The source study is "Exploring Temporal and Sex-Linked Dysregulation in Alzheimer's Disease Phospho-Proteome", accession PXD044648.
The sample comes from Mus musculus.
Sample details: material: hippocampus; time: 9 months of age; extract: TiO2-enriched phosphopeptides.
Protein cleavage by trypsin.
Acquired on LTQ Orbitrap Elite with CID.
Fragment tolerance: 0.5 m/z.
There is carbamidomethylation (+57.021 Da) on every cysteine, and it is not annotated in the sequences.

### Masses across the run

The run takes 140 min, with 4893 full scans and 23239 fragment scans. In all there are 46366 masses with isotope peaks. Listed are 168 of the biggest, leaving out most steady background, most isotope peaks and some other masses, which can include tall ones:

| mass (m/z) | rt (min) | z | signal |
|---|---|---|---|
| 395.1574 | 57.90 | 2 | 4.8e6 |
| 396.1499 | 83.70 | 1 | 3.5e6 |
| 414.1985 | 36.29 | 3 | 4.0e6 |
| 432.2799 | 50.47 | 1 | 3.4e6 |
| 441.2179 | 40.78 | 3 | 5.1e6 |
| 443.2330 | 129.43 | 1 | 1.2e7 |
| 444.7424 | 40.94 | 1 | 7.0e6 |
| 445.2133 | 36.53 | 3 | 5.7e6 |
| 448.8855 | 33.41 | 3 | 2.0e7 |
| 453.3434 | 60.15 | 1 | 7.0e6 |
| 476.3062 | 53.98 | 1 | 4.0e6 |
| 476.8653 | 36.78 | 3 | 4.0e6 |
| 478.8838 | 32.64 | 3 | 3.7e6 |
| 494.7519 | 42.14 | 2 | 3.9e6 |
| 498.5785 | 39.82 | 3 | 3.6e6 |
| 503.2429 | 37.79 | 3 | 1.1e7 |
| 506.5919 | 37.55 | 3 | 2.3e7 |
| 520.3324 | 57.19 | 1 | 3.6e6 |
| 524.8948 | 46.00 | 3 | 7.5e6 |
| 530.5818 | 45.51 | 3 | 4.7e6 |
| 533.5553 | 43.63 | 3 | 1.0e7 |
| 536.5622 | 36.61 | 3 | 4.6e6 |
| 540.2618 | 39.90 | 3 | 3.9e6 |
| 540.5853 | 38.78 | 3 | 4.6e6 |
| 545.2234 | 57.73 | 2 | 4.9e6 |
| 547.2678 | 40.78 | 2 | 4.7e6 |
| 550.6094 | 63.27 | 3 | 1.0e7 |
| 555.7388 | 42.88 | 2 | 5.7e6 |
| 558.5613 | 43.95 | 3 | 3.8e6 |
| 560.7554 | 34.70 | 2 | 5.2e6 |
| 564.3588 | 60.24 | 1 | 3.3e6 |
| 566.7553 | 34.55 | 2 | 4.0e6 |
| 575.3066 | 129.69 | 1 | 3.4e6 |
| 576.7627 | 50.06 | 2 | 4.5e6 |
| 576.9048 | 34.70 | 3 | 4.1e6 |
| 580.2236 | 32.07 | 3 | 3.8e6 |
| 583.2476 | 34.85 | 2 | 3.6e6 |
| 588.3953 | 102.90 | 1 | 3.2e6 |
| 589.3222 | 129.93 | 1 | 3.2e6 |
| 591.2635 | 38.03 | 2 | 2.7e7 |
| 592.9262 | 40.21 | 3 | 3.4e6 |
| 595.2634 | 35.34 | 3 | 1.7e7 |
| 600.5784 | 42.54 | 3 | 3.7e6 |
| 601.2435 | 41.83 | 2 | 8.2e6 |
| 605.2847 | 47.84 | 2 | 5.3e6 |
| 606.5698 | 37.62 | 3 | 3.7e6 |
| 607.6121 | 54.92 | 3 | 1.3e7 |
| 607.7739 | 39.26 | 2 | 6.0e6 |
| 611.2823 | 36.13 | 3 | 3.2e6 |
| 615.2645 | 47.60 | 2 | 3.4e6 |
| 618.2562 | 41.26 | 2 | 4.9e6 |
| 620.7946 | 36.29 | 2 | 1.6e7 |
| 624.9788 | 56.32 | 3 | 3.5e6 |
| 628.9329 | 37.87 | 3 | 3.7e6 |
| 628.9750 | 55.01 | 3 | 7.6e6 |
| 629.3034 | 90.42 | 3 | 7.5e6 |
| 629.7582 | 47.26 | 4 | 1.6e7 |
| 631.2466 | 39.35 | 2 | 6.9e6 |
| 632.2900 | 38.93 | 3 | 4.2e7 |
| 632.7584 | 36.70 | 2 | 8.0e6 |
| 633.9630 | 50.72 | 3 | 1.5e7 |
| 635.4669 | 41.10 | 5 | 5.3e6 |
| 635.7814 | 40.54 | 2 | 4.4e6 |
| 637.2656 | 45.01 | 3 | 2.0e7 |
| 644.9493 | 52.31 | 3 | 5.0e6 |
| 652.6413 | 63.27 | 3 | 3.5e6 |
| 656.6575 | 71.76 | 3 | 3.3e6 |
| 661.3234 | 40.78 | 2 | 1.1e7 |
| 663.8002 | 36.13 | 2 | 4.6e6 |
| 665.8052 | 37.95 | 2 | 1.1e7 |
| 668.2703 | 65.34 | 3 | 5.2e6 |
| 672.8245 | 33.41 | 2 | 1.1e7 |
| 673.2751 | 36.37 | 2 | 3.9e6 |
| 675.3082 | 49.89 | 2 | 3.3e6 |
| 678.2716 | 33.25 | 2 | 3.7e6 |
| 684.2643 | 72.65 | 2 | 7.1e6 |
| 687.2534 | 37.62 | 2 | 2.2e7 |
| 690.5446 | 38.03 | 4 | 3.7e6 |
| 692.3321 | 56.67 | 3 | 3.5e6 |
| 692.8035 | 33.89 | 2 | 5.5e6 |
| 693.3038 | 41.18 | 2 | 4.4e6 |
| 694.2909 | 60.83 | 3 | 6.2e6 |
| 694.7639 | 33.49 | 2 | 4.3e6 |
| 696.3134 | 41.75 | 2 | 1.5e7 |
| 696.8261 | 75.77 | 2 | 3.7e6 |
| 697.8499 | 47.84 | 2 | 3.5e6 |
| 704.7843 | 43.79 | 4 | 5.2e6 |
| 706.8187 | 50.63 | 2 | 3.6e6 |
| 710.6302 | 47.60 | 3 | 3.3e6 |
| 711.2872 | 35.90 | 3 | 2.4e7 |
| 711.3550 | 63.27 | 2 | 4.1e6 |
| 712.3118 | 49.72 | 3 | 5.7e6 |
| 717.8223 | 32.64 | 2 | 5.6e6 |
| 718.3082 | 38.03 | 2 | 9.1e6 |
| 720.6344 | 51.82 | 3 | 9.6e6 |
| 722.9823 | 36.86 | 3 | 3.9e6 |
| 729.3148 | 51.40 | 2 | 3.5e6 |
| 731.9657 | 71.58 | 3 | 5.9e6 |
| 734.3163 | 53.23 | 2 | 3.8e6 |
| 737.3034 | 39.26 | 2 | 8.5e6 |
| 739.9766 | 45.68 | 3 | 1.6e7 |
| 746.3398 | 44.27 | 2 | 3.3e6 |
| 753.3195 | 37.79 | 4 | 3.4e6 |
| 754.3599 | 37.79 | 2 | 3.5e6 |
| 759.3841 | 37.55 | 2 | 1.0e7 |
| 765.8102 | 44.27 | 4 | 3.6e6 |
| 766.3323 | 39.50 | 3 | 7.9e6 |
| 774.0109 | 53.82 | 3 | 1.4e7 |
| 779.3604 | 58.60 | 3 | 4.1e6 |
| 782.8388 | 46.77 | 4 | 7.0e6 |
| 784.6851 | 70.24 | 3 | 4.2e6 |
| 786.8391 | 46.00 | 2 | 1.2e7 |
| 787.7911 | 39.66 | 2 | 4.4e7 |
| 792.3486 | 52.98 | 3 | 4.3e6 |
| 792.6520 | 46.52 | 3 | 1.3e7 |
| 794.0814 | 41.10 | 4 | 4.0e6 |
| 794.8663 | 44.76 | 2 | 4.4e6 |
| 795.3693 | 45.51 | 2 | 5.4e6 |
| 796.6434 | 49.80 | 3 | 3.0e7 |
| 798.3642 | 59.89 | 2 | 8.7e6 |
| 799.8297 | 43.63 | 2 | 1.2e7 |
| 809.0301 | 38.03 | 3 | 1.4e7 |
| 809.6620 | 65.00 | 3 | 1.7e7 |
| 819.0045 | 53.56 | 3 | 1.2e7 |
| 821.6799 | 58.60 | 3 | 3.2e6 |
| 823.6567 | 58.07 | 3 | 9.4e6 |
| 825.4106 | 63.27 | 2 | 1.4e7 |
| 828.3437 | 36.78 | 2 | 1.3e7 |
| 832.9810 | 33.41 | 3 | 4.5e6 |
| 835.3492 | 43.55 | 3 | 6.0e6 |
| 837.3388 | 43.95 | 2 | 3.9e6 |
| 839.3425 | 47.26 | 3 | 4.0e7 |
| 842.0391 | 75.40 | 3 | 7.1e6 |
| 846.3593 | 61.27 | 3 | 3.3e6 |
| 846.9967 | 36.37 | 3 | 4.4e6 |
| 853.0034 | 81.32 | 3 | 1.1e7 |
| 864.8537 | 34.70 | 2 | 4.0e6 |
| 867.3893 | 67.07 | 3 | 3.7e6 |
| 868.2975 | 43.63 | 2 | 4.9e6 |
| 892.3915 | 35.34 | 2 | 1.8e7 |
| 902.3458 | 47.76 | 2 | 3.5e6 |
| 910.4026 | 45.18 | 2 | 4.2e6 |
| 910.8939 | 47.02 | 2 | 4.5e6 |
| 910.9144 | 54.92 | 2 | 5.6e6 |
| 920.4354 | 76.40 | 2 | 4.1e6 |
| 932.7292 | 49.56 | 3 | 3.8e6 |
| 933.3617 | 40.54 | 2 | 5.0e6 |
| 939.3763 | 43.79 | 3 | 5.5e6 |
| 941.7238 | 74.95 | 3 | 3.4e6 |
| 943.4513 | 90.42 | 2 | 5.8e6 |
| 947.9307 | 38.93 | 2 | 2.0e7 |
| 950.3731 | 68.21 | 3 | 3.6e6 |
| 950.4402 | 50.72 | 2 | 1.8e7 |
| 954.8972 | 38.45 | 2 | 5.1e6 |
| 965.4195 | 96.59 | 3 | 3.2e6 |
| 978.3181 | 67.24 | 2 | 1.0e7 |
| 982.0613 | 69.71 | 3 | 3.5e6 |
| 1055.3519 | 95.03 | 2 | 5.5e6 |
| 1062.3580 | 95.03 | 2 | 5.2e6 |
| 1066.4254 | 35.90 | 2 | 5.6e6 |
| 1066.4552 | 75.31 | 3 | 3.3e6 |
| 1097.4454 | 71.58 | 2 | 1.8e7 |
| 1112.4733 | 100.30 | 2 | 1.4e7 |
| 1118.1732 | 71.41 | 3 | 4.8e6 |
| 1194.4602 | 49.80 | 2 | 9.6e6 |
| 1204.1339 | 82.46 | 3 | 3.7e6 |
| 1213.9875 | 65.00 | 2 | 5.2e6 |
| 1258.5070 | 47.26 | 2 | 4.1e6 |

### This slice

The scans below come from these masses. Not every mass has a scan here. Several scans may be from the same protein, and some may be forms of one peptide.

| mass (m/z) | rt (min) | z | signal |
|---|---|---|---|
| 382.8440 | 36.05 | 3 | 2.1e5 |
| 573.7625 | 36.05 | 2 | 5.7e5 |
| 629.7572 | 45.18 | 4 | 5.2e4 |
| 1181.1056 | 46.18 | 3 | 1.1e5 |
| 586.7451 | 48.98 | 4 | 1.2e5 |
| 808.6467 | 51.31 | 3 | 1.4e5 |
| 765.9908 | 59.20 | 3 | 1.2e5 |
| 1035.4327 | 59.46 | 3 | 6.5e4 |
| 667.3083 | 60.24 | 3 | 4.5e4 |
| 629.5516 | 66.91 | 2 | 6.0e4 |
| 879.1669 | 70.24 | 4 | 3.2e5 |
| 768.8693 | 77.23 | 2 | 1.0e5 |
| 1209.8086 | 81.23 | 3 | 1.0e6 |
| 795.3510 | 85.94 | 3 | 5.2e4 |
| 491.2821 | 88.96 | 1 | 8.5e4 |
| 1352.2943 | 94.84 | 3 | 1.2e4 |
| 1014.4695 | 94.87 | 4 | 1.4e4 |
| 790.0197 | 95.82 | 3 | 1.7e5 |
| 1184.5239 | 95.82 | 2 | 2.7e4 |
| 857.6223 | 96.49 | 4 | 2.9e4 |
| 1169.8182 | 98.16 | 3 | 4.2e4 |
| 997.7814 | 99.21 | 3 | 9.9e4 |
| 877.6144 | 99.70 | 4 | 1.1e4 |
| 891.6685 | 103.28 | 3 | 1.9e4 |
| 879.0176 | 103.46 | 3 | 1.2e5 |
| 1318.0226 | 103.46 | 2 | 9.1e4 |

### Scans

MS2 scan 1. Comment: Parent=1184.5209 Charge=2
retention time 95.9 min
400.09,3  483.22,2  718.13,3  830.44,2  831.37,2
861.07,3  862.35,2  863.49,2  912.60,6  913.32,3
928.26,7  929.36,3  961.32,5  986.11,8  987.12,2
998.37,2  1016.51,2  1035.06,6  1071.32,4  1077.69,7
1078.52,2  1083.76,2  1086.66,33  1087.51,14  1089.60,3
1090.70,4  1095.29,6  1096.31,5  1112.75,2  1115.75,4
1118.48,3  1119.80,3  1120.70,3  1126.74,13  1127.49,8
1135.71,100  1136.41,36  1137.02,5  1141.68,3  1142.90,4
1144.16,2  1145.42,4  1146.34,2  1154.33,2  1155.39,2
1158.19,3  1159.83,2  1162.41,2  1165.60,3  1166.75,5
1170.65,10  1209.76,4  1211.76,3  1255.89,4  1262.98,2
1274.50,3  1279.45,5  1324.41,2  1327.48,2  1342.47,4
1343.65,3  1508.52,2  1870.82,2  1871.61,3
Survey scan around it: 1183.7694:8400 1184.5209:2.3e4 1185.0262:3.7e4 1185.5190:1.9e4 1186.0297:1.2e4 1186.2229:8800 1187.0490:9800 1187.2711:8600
Interpreted peaks:
- y3 +PQR, 400.09
- y7, 928.26
- y8 +S[+79.9663], 1095.29
- y10 +AL, 1279.45
- y16^2, 961.32
- y17^2 +F, 1035.06
- y4-98, 483.22
- y7-98, 830.44
- y17-98^2, 986.11
- b10-18, 1071.32
- b13-98, 1342.47
- b17-98, 1870.82
- p-98^2, 1135.71
- y7 13C, 929.36
- y8 13C, 1096.31
- b13-98 13C, 1343.65
Assignment: GIEFPMADLDALS[+79.9663]PIHT[+79.9663]PQR - 0.99
Source protein: TOM1-like protein 2 (Tom1l2, Q5SRX1)

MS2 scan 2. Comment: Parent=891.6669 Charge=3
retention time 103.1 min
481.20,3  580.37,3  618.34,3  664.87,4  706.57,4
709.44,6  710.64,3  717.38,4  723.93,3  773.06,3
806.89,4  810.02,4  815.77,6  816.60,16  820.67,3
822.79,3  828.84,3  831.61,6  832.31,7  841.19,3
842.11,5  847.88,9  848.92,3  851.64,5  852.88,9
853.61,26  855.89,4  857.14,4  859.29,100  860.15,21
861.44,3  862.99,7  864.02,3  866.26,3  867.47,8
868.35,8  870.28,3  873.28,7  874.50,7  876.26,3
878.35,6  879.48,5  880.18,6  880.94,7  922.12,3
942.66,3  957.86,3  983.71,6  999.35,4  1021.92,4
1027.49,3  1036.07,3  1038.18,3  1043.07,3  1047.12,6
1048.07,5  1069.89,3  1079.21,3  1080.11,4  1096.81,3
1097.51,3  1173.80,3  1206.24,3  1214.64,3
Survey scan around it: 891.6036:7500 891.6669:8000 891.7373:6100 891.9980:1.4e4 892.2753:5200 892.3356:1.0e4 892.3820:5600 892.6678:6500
Interpreted peaks:
- y4, 481.20
- y5 +V, 580.37
- y6 +E, 709.44
- b7, 870.28
- b14^2, 816.60
- p-98^3, 859.29
- y6 13C, 710.64
Assignment: S[+79.9663]GS[+79.9663]YDEASEEITDSFWEVGNYK - 0.10; or S[+79.9663]GSYDEASEEITDS[+79.9663]FWEVGNYK - 0.10; or S[+79.9663]GSYDEAS[+79.9663]EEITDSFWEVGNYK - 0.05; or S[+79.9663]GSYDEASEEIT[+79.9663]DSFWEVGNYK - 0.05
Positional isomers that this scan does not fully resolve.
Source protein: Protein kinase C and casein kinase substrate in neurons protein 1 (Pacsin1, Q61644), if the peptide is right

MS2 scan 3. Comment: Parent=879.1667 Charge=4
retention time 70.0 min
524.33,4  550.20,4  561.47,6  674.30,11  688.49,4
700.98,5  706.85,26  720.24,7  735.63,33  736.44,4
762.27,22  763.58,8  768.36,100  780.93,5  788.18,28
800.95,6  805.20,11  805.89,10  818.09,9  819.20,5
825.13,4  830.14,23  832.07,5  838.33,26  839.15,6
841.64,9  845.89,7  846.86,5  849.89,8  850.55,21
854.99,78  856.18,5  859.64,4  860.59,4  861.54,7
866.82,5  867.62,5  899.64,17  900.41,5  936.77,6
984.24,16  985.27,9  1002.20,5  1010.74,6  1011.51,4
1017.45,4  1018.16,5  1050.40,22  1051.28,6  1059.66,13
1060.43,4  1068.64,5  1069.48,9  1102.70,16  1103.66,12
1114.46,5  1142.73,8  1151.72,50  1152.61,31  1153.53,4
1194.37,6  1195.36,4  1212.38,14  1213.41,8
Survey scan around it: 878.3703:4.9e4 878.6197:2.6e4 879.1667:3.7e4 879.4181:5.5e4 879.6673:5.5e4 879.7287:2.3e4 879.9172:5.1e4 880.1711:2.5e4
Interpreted peaks: none
Assignment: unknown

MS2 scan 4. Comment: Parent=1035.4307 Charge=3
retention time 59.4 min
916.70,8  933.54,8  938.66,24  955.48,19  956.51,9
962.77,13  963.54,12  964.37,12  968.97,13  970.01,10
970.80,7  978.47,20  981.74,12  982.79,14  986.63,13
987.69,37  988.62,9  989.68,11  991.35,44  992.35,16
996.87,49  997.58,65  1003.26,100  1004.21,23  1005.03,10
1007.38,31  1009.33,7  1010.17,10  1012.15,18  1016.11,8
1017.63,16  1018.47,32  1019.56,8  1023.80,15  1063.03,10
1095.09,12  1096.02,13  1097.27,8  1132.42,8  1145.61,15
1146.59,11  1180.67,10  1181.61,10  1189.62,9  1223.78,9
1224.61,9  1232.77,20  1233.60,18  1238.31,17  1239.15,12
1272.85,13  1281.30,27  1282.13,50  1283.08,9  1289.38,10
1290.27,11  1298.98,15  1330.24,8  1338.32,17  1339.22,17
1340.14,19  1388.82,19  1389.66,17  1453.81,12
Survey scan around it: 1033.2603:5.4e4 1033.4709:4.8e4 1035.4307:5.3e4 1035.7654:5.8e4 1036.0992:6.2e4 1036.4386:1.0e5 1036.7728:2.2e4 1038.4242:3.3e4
Interpreted peaks:
- y20^2, 1095.09
- y21^2 +T, 1145.61
- y23^2 +NA, 1238.31
- y25^2 +LS, 1338.32
- y26^2 +T, 1388.82
- b11-18, 955.48
- p-98^3, 1003.26
- b11-18 13C, 956.51
Assignment: AEGATLSNATGAVES[+79.9663]TSQAGDRGSVS[+79.9663]SYDR - 0.10; or AEGATLSNATGAVES[+79.9663]TSQAGDRGS[+79.9663]VSSYDR - 0.10; or AEGATLSNATGAVESTS[+79.9663]QAGDRGSVS[+79.9663]SYDR - 0.10; or AEGATLSNATGAVESTS[+79.9663]QAGDRGS[+79.9663]VSSYDR - 0.10
Positional isomers that this scan does not fully resolve.
Source protein: Protein kinase C and casein kinase substrate in neurons protein 1 (Pacsin1, Q61644), if the peptide is right

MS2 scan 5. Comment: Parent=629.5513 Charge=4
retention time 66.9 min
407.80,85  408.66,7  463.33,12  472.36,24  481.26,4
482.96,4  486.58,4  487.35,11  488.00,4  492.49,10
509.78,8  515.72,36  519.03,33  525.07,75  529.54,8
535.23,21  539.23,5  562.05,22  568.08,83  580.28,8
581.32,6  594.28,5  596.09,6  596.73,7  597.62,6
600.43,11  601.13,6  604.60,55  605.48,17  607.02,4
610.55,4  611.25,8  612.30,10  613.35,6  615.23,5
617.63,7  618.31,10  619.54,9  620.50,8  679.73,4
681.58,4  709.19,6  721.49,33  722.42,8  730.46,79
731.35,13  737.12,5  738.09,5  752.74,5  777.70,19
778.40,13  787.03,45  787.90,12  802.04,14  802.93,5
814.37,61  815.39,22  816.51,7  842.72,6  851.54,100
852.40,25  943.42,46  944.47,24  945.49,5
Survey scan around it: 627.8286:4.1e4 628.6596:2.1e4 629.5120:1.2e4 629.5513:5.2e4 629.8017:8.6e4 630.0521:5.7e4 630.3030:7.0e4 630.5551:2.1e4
Interpreted peaks:
- y5, 618.31
- y7 +PV, 814.37
- y7^2, 407.80
- y8 +E, 943.42
- y8^2, 472.36
- b13^2, 730.46
- b14^2 +I, 787.03
- b14^3, 525.07
- b15^2 +E, 851.54
- b15^3, 568.08
- b13-98^2, 681.58
- b13-18^2, 721.49
- b13^3 or y4-17, 487.35
- b16^3 or y5-18, 600.43
- y7 13C, 815.39
- y8 13C, 944.47
Assignment: DRSSS[+79.9663]APNVHINTIEPVNIDEK - 0.30; or DRS[+79.9663]SSAPNVHINTIEPVNIDEK - 0.25; or DRSS[+79.9663]SAPNVHINTIEPVNIDEK - 0.25; or DRSSSAPNVHINT[+79.9663]IEPVNIDEK - 0.10
Positional isomers that this scan does not fully resolve.
Source protein: a variant or close relative of Serine/threonine-protein kinase B-raf (Braf, P28028)

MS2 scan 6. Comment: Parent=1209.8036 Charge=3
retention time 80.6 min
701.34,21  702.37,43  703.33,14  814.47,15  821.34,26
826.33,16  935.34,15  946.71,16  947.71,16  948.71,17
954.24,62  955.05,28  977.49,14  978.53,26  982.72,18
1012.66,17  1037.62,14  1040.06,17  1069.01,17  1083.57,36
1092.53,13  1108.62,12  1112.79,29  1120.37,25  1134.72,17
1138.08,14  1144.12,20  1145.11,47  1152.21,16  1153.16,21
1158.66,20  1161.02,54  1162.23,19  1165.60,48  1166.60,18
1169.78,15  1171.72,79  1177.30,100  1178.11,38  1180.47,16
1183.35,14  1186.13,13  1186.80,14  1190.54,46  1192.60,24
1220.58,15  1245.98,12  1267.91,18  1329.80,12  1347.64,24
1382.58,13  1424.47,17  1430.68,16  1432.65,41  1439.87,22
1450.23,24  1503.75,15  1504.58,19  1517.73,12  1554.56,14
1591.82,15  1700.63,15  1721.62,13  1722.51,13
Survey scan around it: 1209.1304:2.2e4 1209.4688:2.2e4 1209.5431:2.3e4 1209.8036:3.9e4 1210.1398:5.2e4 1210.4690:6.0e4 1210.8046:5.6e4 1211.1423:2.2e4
Interpreted peaks:
- y7, 821.34
- y8 +N, 935.34
- y11 +GGA, 1120.37
- y19^2, 954.24
- y28^2, 1503.75
- y29^2 +T, 1554.56
- b21-18^2, 1153.16
- b15 or y32^2, 1721.62
- p-98^3, 1177.30
Assignment: GQTYATEWS[+79.9663]DDESGNPFGGNEANGGANPFEDDAK - 0.25; or GQTYATEWSDDES[+79.9663]GNPFGGNEANGGANPFEDDAK - 0.15; or GQTYAT[+79.9663]EWSDDESGNPFGGNEANGGANPFEDDAK - 0.10; or GQT[+79.9663]YATEWSDDESGNPFGGNEANGGANPFEDDAK - 0.10
Positional isomers that this scan does not fully resolve.
Source protein: Protein kinase C and casein kinase substrate in neurons protein 1 (Pacsin1, Q61644), if the peptide is right

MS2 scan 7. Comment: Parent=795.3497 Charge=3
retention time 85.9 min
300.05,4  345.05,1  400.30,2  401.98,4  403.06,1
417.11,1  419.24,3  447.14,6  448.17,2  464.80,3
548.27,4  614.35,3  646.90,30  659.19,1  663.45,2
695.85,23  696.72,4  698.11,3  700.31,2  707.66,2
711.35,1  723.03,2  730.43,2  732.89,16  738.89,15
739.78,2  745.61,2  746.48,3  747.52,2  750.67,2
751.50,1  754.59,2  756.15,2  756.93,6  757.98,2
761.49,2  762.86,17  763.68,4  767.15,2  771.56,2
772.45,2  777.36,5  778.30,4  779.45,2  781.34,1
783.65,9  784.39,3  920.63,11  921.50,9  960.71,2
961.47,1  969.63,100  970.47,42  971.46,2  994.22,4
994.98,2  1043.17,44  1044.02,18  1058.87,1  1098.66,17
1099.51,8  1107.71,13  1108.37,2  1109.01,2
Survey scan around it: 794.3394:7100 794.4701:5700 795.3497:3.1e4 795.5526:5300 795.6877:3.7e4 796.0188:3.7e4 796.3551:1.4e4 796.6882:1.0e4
Interpreted peaks:
- y7^2, 464.80
- y8^2 +S[+79.9663], 548.27
- y11^2 +DAL, 698.11
- y16^2, 969.63
- y16^3, 646.90
- y17^2 +F, 1043.17
- y17^3, 695.85
- y18^2 +E, 1107.71
- y18^3, 738.89
- b3 +GIE, 300.05
- b4 +F, 447.14
- b14^2, 777.36
- y17-98^2, 994.22
- y18-18^2, 1098.66
- y18-18^3, 732.89
- a4, 419.24
- y16-98^2 or y15^2, 920.63
- b4 13C, 448.17
Assignment: GIEFPM[+15.9949]ADLDALS[+79.9663]PIHT[+79.9663]PQR - 0.90
Source protein: TOM1-like protein 2 (Tom1l2, Q5SRX1)

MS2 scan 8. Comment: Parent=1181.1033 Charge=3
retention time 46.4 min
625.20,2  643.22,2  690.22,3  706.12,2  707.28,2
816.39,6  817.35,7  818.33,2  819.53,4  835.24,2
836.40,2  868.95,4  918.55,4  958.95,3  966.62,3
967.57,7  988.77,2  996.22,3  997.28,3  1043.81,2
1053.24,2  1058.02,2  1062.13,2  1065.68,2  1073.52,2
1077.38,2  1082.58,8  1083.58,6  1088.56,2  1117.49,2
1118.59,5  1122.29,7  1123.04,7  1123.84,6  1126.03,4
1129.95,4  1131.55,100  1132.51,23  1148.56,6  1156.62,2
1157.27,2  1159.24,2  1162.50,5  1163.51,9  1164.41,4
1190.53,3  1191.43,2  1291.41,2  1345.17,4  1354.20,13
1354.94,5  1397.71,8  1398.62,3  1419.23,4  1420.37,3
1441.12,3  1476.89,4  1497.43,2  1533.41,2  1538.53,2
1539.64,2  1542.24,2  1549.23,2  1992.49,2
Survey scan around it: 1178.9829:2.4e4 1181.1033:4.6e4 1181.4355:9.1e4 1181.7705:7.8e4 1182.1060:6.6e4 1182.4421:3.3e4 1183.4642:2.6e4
Interpreted peaks:
- y7, 690.22
- y8 +E, 819.53
- y16^2, 868.95
- y18^2 +EQ, 997.28
- y20^2 +EQ, 1126.03
- y21^2 +E, 1190.53
- y24^2 +PTE, 1354.20
- y25^2 +S, 1397.71
- y26^2 +S, 1441.12
- y27^2 +A, 1476.89
- b10, 835.24
- b13 +PTE, 1162.50
- b14 +E, 1291.41
- y11-98, 1163.51
- b8-18, 643.22
- b10-18, 817.35
- b23-18^2, 1131.55
- b10-18 13C, 818.33
- y11-98 13C, 1164.41
Assignment: EGGGDSSASSPTEEEQEQGEMSACS[+79.9663]DEGTAQEGK - 0.50; or EGGGDSSASSPTEEEQEQGEMS[+79.9663]ACSDEGTAQEGK - 0.35
Positional isomers that this scan does not fully resolve.
Source protein: MARCKS-related protein (Marcksl1, P28667)

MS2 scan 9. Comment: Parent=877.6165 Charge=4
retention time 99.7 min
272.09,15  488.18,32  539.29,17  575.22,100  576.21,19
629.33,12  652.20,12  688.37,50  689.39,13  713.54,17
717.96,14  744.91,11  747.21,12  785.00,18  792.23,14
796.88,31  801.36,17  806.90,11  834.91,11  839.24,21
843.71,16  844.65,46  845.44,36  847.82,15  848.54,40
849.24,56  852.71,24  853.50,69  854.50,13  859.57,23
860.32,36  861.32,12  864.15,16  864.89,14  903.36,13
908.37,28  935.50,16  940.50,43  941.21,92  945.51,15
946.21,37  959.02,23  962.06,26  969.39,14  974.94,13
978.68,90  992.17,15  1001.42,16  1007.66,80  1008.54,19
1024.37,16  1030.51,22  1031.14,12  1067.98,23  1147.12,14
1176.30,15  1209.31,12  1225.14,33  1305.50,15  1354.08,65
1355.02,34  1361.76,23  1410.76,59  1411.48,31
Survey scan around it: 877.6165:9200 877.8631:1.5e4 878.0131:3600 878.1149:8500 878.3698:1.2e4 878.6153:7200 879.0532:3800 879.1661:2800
Interpreted peaks:
- y2 +PR, 272.09
- y4 +SE, 488.18
- y5 +S, 575.22
- y6 +L, 688.37
- y7 +L, 801.36
- y12^2, 713.54
- y13^2 +S[+79.9663], 796.88
- y16^2 +S[+79.9663]EL, 1001.42
- b19^2, 1147.12
- b20^2 +R, 1225.14
- b22^2 +EE, 1354.08
- b23^2 +L, 1410.76
- b6-98, 629.33
- b23-98^2, 1361.76
- y5 13C, 576.21
- y6 13C, 689.39
Assignment: S[+79.9663]TEESLSEDAFTES[+79.9663]ELS[+79.9663]PIREELLSSEPR - 0.25; or STEES[+79.9663]LSEDAFTES[+79.9663]ELS[+79.9663]PIREELLSSEPR - 0.20; or STEESLS[+79.9663]EDAFTES[+79.9663]ELS[+79.9663]PIREELLSSEPR - 0.20; or ST[+79.9663]EESLSEDAFTES[+79.9663]ELS[+79.9663]PIREELLSSEPR - 0.10
Positional isomers that this scan does not fully resolve.
Source protein: Oxidation resistance protein 1 (Oxr1, Q4KMM3), if the peptide is right

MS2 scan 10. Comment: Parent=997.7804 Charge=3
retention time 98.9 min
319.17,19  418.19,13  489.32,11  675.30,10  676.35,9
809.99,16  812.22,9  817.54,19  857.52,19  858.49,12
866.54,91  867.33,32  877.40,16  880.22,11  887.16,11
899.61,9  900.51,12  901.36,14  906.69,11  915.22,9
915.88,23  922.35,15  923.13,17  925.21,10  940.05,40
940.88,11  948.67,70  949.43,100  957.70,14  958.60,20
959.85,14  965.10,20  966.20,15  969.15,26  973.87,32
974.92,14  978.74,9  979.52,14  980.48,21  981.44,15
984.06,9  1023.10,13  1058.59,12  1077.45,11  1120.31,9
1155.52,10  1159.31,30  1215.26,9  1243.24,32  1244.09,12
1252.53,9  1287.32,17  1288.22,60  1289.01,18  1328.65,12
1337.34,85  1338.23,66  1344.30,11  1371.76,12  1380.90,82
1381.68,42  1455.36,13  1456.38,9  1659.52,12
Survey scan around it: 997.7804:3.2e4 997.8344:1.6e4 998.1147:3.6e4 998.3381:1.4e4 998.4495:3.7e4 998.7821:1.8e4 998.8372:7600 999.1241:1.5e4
Interpreted peaks:
- y3 +SGR, 319.17
- y4 +V, 418.19
- y5 +A, 489.32
- y6 +W, 675.30
- y8 +DS, 877.40
- y9 +A, 948.67
- y10 +E, 1077.45
- b17^2, 887.16
- b18^2 +A, 922.35
- b23^2, 1159.31
- b24^2 +W, 1252.53
- b26^2 +AV, 1337.34
- b27^2 +S, 1380.90
- b20-98^2, 973.87
- b24-18^2, 1243.24
- b27-18^2, 1371.76
- p-98^3, 965.10
Assignment: LDSPPPS[+79.9663]PITEASEAAEAAEADSWAVSGR - 0.45; or LDS[+79.9663]PPPSPITEASEAAEAAEADSWAVSGR - 0.35
Positional isomers that this scan does not fully resolve.
Source protein: 182 kDa tankyrase-1-binding protein (Tnks1bp1, P58871)

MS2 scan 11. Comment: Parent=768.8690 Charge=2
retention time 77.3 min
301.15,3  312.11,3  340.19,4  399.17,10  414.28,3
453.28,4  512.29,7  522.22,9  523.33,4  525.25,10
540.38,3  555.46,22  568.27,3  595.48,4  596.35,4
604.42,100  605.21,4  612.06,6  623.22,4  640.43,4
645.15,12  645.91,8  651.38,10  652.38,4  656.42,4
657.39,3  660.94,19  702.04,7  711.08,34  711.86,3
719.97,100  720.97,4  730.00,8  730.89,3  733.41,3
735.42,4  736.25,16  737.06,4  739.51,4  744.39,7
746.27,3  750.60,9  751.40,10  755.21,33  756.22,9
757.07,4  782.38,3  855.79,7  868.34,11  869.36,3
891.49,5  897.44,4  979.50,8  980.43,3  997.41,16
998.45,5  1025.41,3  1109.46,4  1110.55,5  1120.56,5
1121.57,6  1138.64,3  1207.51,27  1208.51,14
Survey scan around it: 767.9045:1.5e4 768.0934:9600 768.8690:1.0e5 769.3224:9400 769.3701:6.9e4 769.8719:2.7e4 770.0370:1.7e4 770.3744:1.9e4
Interpreted peaks:
- y6, 755.21
- y7 +L, 868.34
- y8 +E, 997.41
- y10 +PI, 1207.51
- y10^2, 604.42
- y11^2 +L, 660.94
- b5, 540.38
- b7 +EL, 782.38
- b8 +D, 897.44
- b9 +Q, 1025.41
- b10 +L, 1138.64
- y3-98, 301.15
- y4-98, 414.28
- y5-17, 623.22
- y10-98, 1109.46
- y10-98^2, 555.46
- b3-18, 312.11
- b5-18, 522.22
- b6-18, 651.38
- b10-18, 1120.56
- b10-17, 1121.57
- y3 or a4, 399.17
- p-98^2, 719.97
- b5-18 13C, 523.33
- b6-18 13C, 652.38
- y6 13C, 756.22
- y7 13C, 869.36
- y8 13C, 998.45
- y10 13C, 1208.51
Assignment: ESLPIELDQLS[+79.9663]GR - 0.99
Source protein: Oxidation resistance protein 1 (Oxr1, Q4KMM3)

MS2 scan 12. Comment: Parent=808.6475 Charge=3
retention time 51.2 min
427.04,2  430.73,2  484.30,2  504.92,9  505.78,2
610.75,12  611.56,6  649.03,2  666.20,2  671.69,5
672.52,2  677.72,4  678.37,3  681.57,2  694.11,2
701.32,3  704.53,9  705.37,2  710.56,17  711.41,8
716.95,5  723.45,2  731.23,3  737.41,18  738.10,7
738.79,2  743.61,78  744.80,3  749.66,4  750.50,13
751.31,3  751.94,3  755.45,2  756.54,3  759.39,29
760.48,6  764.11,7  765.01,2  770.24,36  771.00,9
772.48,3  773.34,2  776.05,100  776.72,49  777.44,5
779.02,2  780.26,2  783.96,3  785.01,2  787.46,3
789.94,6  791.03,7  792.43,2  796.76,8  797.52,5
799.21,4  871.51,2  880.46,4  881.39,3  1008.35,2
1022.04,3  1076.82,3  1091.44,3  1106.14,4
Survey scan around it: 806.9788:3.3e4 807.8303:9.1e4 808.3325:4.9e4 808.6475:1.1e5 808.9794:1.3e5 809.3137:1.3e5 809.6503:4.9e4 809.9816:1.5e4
Interpreted peaks:
- y6, 701.32
- y9^2 +LGH, 504.92
- y11^2 +PD, 610.75
- y13^2 +RS[+79.9663], 772.48
- y15^2 +SE, 880.46
- y18^3 +S[+79.9663]SD, 710.56
- y18-18^3, 704.53
- p-98^3, 776.05
Assignment: T[+79.9663]NS[+79.9663]SDSERS[+79.9663]PDLGHSTQIPR - 0.30; or T[+79.9663]NSS[+79.9663]DSERS[+79.9663]PDLGHSTQIPR - 0.25; or TNS[+79.9663]S[+79.9663]DSERS[+79.9663]PDLGHSTQIPR - 0.15; or T[+79.9663]NSSDS[+79.9663]ERS[+79.9663]PDLGHSTQIPR - 0.10
Positional isomers that this scan does not fully resolve.
Source protein: Phosphofurin acidic cluster sorting protein 1 (Pacs1, Q8K212)

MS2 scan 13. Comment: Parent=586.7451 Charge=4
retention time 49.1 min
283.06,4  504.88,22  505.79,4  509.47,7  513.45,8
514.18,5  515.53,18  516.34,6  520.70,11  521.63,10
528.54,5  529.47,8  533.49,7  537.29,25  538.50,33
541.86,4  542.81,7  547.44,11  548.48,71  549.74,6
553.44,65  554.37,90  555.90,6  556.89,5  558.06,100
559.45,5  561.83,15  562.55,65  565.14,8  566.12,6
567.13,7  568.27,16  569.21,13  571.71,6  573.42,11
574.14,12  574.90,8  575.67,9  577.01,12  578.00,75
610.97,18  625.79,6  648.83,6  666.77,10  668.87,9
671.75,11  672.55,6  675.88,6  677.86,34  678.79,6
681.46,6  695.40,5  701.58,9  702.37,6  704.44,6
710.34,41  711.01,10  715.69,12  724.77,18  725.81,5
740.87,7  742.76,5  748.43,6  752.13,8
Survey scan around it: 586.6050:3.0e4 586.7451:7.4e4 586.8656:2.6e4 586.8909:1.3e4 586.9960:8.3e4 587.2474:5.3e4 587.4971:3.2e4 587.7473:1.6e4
Interpreted peaks:
- y6, 701.58
- y9^2 +LGH, 504.88
- y11^2 +PD, 610.97
- y13^3 +RS[+79.9663], 515.53
- b11^2, 668.87
- b6-98, 574.14
Assignment: T[+79.9663]NSSDSERS[+79.9663]PDLGHSTQIPR - 0.25; or TNS[+79.9663]SDSERS[+79.9663]PDLGHSTQIPR - 0.15; or TNSS[+79.9663]DSERS[+79.9663]PDLGHSTQIPR - 0.10; or T[+79.9663]NSS[+79.9663]DSERSPDLGHSTQIPR - 0.05
Positional isomers that this scan does not fully resolve.
Source protein: Phosphofurin acidic cluster sorting protein 1 (Pacs1, Q8K212), if the peptide is right

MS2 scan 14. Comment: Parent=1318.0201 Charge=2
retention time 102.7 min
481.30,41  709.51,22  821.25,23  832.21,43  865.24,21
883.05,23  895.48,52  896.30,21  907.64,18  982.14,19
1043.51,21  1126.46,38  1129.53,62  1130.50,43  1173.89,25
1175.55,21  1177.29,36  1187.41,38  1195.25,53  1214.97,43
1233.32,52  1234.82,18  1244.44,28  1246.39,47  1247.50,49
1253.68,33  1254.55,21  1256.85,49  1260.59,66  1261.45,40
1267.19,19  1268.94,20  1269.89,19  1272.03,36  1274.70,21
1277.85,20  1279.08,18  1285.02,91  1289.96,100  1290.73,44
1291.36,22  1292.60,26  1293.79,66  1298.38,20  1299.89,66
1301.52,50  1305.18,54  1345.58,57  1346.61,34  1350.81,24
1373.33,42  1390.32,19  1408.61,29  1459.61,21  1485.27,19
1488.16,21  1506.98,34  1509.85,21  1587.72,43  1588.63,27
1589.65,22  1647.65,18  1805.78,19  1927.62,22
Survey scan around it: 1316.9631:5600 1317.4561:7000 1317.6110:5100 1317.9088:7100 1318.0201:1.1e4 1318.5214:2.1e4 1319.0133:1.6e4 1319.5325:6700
Interpreted peaks:
- y4, 481.30
- y6 +EV, 709.51
- y7 +W, 895.48
- y9 +SF, 1129.53
- y11 +TD, 1345.58
- y13 +EI, 1587.72
- y21^2, 1253.68
- b7, 832.21
- b10 +SEE, 1177.29
- b8-98, 821.25
- b13-98, 1408.61
- y10 or y21-18^2, 1244.44
- p-98^2, 1268.94
- y7 13C, 896.30
- y9 13C, 1130.50
- y11 13C, 1346.61
- y13 13C, 1588.63
Assignment: [+42.0106]-SGS[+79.9663]YDEASEEITDSFWEVGNYK - 0.65; or [+42.0106]-S[+79.9663]GSYDEASEEITDSFWEVGNYK - 0.25; or [+42.0106]-SGSYDEAS[+79.9663]EEITDSFWEVGNYK - 0.05
Positional isomers that this scan does not fully resolve.
Source protein: Protein kinase C and casein kinase substrate in neurons protein 1 (Pacsin1, Q61644)

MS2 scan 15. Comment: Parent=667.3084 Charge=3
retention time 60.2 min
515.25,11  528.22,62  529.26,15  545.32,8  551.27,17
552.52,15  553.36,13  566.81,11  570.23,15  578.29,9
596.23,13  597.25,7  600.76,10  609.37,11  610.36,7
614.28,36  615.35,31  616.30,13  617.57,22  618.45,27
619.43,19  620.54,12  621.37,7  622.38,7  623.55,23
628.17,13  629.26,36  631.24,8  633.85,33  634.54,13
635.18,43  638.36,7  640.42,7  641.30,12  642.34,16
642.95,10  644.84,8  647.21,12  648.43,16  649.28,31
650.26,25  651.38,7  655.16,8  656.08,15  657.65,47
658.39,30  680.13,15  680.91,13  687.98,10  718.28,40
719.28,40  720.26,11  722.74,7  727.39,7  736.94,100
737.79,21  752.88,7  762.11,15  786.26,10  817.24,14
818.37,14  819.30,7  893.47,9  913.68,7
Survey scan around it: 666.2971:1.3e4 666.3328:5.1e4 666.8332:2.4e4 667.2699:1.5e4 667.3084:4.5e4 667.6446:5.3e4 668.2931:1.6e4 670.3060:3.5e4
Interpreted peaks:
- y4, 528.22
- y5 +L, 641.30
- y15^3, 629.26
- b9^2, 551.27
- b12^2 +EEL, 736.94
- b15^2 +PQQ, 913.68
- b12-98^2, 687.98
- y4 13C, 529.26
Assignment: DPRS[+79.9663]PEPLEEELPQQR - 0.99
Source protein: Large ribosomal subunit protein uL23m (Mrpl23, O35972)

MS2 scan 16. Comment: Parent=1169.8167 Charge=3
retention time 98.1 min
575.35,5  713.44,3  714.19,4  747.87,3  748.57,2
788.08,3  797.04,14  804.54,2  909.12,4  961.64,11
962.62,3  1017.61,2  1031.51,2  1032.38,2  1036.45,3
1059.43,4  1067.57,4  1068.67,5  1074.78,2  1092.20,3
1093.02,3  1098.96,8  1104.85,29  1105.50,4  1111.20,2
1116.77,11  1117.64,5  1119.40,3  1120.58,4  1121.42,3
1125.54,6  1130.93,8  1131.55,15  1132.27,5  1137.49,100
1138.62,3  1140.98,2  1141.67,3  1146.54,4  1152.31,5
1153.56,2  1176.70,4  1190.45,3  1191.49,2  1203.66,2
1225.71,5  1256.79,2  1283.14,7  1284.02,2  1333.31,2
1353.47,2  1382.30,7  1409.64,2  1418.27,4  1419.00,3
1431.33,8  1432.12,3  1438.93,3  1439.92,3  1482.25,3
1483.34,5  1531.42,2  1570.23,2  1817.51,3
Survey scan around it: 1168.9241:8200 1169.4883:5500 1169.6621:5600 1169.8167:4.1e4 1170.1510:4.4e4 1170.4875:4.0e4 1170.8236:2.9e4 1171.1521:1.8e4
Interpreted peaks:
- y5, 575.35
- y9, 1059.43
- y12^2 +PIR, 713.44
- y13^2 +S[+79.9663], 797.04
- y16^2 +SEL, 961.64
- y18^2 +T[+79.9663]E, 1116.77
- y20^2 +AF, 1225.71
- y21^2 +D, 1283.14
- y23^2 +S[+79.9663]E, 1431.33
- y13-98^2, 747.87
- y18-98^2, 1067.57
- y23-98^2, 1382.30
- y24-98^2, 1438.93
- y25-98^2, 1482.25
- b10-98, 1031.51
- b24-98^2, 1418.27
- p-98^3, 1137.49
Assignment: STEESLS[+79.9663]EDAFT[+79.9663]ESELS[+79.9663]PIREELLSSEPR - 0.60; or STEESLS[+79.9663]EDAFTES[+79.9663]ELS[+79.9663]PIREELLSSEPR - 0.15; or STEES[+79.9663]LSEDAFT[+79.9663]ESELS[+79.9663]PIREELLSSEPR - 0.05
Positional isomers that this scan does not fully resolve.
Source protein: Oxidation resistance protein 1 (Oxr1, Q4KMM3), if the peptide is right

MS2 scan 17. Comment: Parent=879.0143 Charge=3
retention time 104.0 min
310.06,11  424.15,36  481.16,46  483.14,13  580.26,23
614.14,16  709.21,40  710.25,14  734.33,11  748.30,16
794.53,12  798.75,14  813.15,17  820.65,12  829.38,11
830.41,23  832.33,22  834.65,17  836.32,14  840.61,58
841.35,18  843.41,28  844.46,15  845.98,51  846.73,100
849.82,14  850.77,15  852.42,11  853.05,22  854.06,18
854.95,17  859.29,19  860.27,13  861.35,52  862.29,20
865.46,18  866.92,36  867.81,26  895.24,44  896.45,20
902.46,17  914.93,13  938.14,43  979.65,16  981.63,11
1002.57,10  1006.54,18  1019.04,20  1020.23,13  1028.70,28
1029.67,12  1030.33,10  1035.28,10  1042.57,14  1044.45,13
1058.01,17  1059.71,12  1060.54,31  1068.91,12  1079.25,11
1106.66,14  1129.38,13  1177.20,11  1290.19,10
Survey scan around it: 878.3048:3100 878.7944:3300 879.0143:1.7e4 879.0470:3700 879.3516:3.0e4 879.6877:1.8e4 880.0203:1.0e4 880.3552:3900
Interpreted peaks:
- y2 +YK, 310.06
- y3 +N, 424.15
- y4 +G, 481.16
- y5 +V, 580.26
- y6 +E, 709.21
- y7 +W, 895.24
- y8 +F, 1042.57
- y9 +S, 1129.38
- y13^2, 794.53
- y14^2 +E, 859.29
- y15^2 +S, 902.46
- y16^2 +A, 938.14
- y17^2 +E, 1002.57
- b10, 1177.20
- b19^2, 1106.66
- b10-98, 1079.25
- b14-98^2, 748.30
- b16-98^2, 914.93
- b18-18^2, 1068.91
- p-98^3, 846.73
- y6 13C, 710.25
Assignment: [+42.0106]-SGS[+79.9663]YDEASEEITDSFWEVGNYK - 0.65; or [+42.0106]-S[+79.9663]GSYDEASEEITDSFWEVGNYK - 0.30
Positional isomers that this scan does not fully resolve.
Source protein: Protein kinase C and casein kinase substrate in neurons protein 1 (Pacsin1, Q61644)

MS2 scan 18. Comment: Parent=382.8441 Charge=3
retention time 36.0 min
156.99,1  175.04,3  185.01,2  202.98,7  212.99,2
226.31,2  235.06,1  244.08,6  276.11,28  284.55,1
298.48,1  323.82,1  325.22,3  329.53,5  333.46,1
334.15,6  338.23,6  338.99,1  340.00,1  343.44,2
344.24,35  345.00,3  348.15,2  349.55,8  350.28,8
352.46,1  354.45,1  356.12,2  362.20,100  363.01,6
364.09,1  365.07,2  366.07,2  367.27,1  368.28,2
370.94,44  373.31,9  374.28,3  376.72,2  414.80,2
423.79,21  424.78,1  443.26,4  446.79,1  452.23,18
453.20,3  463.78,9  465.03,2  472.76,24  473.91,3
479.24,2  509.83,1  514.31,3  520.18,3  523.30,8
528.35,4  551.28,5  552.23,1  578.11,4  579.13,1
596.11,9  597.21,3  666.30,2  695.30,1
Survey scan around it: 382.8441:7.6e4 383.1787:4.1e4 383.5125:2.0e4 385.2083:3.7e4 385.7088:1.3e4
Interpreted peaks:
- y2 +PK, 244.08
- y4 +AH, 452.23
- y5 +V, 551.28
- y5^2, 276.11
- y6 +D, 666.30
- y8^2 +T[+79.9663]P, 472.76
- y9^2 +T, 523.30
- b2 +TT, 202.98
- b5 +T[+79.9663]PD, 596.11
- y7-18^2, 373.31
- y8-98^2, 423.79
- y8-18^2, 463.78
- b2-18, 185.01
- b5-18, 578.11
- a2, 175.04
- p-98^3, 350.28
- y4 13C, 453.20
- y5 13C, 552.23
- b5-18 13C, 579.13
Assignment: TTT[+79.9663]PDVAHPK - 0.99
Source protein: Oxidation resistance protein 1 (Oxr1, Q4KMM3)

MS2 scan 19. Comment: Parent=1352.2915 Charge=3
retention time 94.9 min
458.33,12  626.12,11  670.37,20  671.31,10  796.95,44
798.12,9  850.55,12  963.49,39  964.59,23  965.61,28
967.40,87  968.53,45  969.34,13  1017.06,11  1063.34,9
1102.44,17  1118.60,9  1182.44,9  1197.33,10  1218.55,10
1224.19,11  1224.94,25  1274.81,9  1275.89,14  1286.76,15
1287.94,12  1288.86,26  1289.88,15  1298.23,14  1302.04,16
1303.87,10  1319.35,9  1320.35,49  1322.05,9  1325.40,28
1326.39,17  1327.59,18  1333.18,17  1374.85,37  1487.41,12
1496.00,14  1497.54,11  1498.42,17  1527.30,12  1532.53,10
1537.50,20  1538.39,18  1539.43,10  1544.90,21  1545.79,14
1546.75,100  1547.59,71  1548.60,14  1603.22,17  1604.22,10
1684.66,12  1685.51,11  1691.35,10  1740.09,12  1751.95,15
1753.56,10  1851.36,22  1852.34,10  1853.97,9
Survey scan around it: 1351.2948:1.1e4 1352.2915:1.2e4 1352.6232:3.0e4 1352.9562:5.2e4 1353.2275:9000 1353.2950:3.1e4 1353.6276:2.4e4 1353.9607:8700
Interpreted peaks:
- y4, 458.33
- y6 +PD, 670.37
- y9 +PSL, 967.40
- y15^2, 796.95
- y21^2, 1197.33
- y26^2, 1498.42
- y27^2 +P, 1546.75
- y28^2 +I, 1603.22
- y31^2 +PSL, 1751.95
- b8, 850.55
- b9 +I, 963.49
- b12 +PTI, 1274.81
- b27^2, 1544.90
- y6 13C, 671.31
- b9 13C, 964.59
- y9 13C, 968.53
Assignment: QILPTPSLIPTIEEEDS[+79.9663]DEDCPQGSQQPSLPDPVSR - 0.50; or QILPTPSLIPTIEEEDSDEDCPQGS[+79.9663]QQPSLPDPVSR - 0.35
Positional isomers that this scan does not fully resolve.
Source protein: a variant or close relative of Protein FAM13C (Fam13c, Q9DBR2)

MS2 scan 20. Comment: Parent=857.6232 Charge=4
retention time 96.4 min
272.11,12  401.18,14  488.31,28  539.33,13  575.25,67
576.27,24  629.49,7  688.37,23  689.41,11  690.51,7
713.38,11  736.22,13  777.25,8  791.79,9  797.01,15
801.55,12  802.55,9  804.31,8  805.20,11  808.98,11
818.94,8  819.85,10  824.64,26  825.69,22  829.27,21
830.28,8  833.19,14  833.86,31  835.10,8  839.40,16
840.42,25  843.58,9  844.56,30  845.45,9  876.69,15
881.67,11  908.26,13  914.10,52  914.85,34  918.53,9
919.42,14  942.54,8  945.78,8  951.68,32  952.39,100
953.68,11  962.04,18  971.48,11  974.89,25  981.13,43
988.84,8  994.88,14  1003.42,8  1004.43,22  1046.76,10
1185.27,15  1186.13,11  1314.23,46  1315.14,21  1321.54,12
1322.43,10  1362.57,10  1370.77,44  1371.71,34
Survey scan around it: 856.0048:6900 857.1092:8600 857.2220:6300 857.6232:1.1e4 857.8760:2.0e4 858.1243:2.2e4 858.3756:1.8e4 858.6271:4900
Interpreted peaks:
- y2 +PR, 272.11
- y3 +E, 401.18
- y4 +S, 488.31
- y5 +S, 575.25
- y6 +L, 688.37
- y7 +L, 801.55
- y12^2, 713.38
- y21^3, 829.27
- b20^2, 1185.27
- b22^2 +EE, 1314.23
- b23^2 +L, 1370.77
- y14-18^2, 844.56
- b6-98, 629.49
- b23-98^2, 1321.54
- p-98^4, 833.19
- y5 13C, 576.27
- y6 13C, 689.41
Assignment: S[+79.9663]TEESLSEDAFTESELS[+79.9663]PIREELLSSEPR - 0.40; or STEES[+79.9663]LSEDAFTESELS[+79.9663]PIREELLSSEPR - 0.20; or STEESLS[+79.9663]EDAFTESELS[+79.9663]PIREELLSSEPR - 0.15; or ST[+79.9663]EESLSEDAFTESELS[+79.9663]PIREELLSSEPR - 0.10
Positional isomers that this scan does not fully resolve.
Source protein: Oxidation resistance protein 1 (Oxr1, Q4KMM3), if the peptide is right

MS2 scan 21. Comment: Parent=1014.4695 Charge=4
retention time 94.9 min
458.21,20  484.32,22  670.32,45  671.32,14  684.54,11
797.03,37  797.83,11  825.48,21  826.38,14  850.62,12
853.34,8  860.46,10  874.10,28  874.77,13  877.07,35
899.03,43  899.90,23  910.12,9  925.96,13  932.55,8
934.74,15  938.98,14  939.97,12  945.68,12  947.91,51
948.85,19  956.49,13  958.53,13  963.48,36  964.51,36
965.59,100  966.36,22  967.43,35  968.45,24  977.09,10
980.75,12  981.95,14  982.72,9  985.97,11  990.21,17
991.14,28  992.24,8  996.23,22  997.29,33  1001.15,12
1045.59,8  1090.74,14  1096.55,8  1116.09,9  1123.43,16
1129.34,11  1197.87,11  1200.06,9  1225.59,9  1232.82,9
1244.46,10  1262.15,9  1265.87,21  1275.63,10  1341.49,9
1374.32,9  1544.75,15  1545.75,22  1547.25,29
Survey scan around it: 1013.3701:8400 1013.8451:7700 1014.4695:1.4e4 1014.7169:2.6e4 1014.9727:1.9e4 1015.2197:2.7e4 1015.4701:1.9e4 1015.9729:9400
Interpreted peaks:
- y4, 458.21
- y6 +PD, 670.32
- y9 +PSL, 967.43
- y9^2, 484.32
- y13^2, 684.54
- y15^2 +PQ, 797.03
- y16^2 +C, 877.07
- y21^2, 1197.87
- y22^2 +E, 1262.15
- b8, 850.62
- b9 +I, 963.48
- b27^2, 1544.75
- y8-17, 853.34
- b19-98^2, 1045.59
- y6 13C, 671.32
- y9 13C, 968.45
Assignment: QILPTPSLIPTIEEEDS[+79.9663]DEDCPQGSQQPSLPDPVSR - 0.45; or QILPTPSLIPT[+79.9663]IEEEDSDEDCPQGSQQPSLPDPVSR - 0.25; or QILPT[+79.9663]PSLIPTIEEEDSDEDCPQGSQQPSLPDPVSR - 0.10; or QILPTPS[+79.9663]LIPTIEEEDSDEDCPQGSQQPSLPDPVSR - 0.05
Positional isomers that this scan does not fully resolve.
Source protein: a variant or close relative of Protein FAM13C (Fam13c, Q9DBR2)

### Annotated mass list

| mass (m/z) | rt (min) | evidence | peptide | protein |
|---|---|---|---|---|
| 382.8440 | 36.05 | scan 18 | TTT[+79.9663]PDVAHPK | Oxr1 |
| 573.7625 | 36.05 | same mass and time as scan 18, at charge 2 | TTT[+79.9663]PDVAHPK | Oxr1 |
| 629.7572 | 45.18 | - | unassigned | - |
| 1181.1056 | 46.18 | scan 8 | EGGGDSSASSPTEEEQEQGEMSACS[+79.9663]DEGTAQEGK (site uncertain) | Marcksl1 |
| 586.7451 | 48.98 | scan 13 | T[+79.9663]NSSDSERS[+79.9663]PDLGHSTQIPR (only a guess) | Pacs1, if the peptide is right |
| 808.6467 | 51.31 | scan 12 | T[+79.9663]NS[+79.9663]SDSERS[+79.9663]PDLGHSTQIPR (site uncertain) | Pacs1 |
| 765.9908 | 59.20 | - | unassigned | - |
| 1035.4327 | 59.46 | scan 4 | AEGATLSNATGAVES[+79.9663]TSQAGDRGSVS[+79.9663]SYDR (only a guess) | Pacsin1, if the peptide is right |
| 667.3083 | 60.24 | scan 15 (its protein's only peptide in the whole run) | DPRS[+79.9663]PEPLEEELPQQR | Mrpl23 (rests on one peptide) |
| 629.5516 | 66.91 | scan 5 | DRSSS[+79.9663]APNVHINTIEPVNIDEK (site uncertain) | a variant or close relative of Braf |
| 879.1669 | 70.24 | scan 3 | unassigned | - |
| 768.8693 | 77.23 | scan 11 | ESLPIELDQLS[+79.9663]GR | Oxr1 |
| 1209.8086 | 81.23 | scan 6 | GQTYATEWS[+79.9663]DDESGNPFGGNEANGGANPFEDDAK (only a guess) | Pacsin1, if the peptide is right |
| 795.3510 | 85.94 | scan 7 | GIEFPM[+15.9949]ADLDALS[+79.9663]PIHT[+79.9663]PQR | Tom1l2 |
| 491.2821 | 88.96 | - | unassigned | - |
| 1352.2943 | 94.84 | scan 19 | QILPTPSLIPTIEEEDS[+79.9663]DEDCPQGSQQPSLPDPVSR (site uncertain) | a variant or close relative of Fam13c |
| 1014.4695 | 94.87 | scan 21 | QILPTPSLIPTIEEEDS[+79.9663]DEDCPQGSQQPSLPDPVSR (site uncertain) | a variant or close relative of Fam13c |
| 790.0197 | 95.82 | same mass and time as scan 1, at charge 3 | GIEFPMADLDALS[+79.9663]PIHT[+79.9663]PQR | Tom1l2 |
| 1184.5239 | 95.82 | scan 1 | GIEFPMADLDALS[+79.9663]PIHT[+79.9663]PQR | Tom1l2 |
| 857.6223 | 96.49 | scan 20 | S[+79.9663]TEESLSEDAFTESELS[+79.9663]PIREELLSSEPR (only a guess) | Oxr1, if the peptide is right |
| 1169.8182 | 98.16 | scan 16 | STEESLS[+79.9663]EDAFT[+79.9663]ESELS[+79.9663]PIREELLSSEPR (uncertain) | Oxr1, if the peptide is right |
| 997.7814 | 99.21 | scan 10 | LDSPPPS[+79.9663]PITEASEAAEAAEADSWAVSGR (site uncertain) | Tnks1bp1 |
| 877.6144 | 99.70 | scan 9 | S[+79.9663]TEESLSEDAFTES[+79.9663]ELS[+79.9663]PIREELLSSEPR (only a guess) | Oxr1, if the peptide is right |
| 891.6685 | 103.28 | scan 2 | S[+79.9663]GS[+79.9663]YDEASEEITDSFWEVGNYK (only a guess) | Pacsin1, if the peptide is right |
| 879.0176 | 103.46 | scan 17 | [+42.0106]-SGS[+79.9663]YDEASEEITDSFWEVGNYK (site uncertain) | Pacsin1 |
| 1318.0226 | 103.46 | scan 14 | [+42.0106]-SGS[+79.9663]YDEASEEITDSFWEVGNYK (site uncertain) | Pacsin1 |

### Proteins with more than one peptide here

- Scans 11 and 18: 2 peptides of Oxidation resistance protein 1 (Oxr1, Q4KMM3). These scans cover residues 174-183 and 284-296 of its 866 residues. Scans 9, 16 and 20 may belong here too.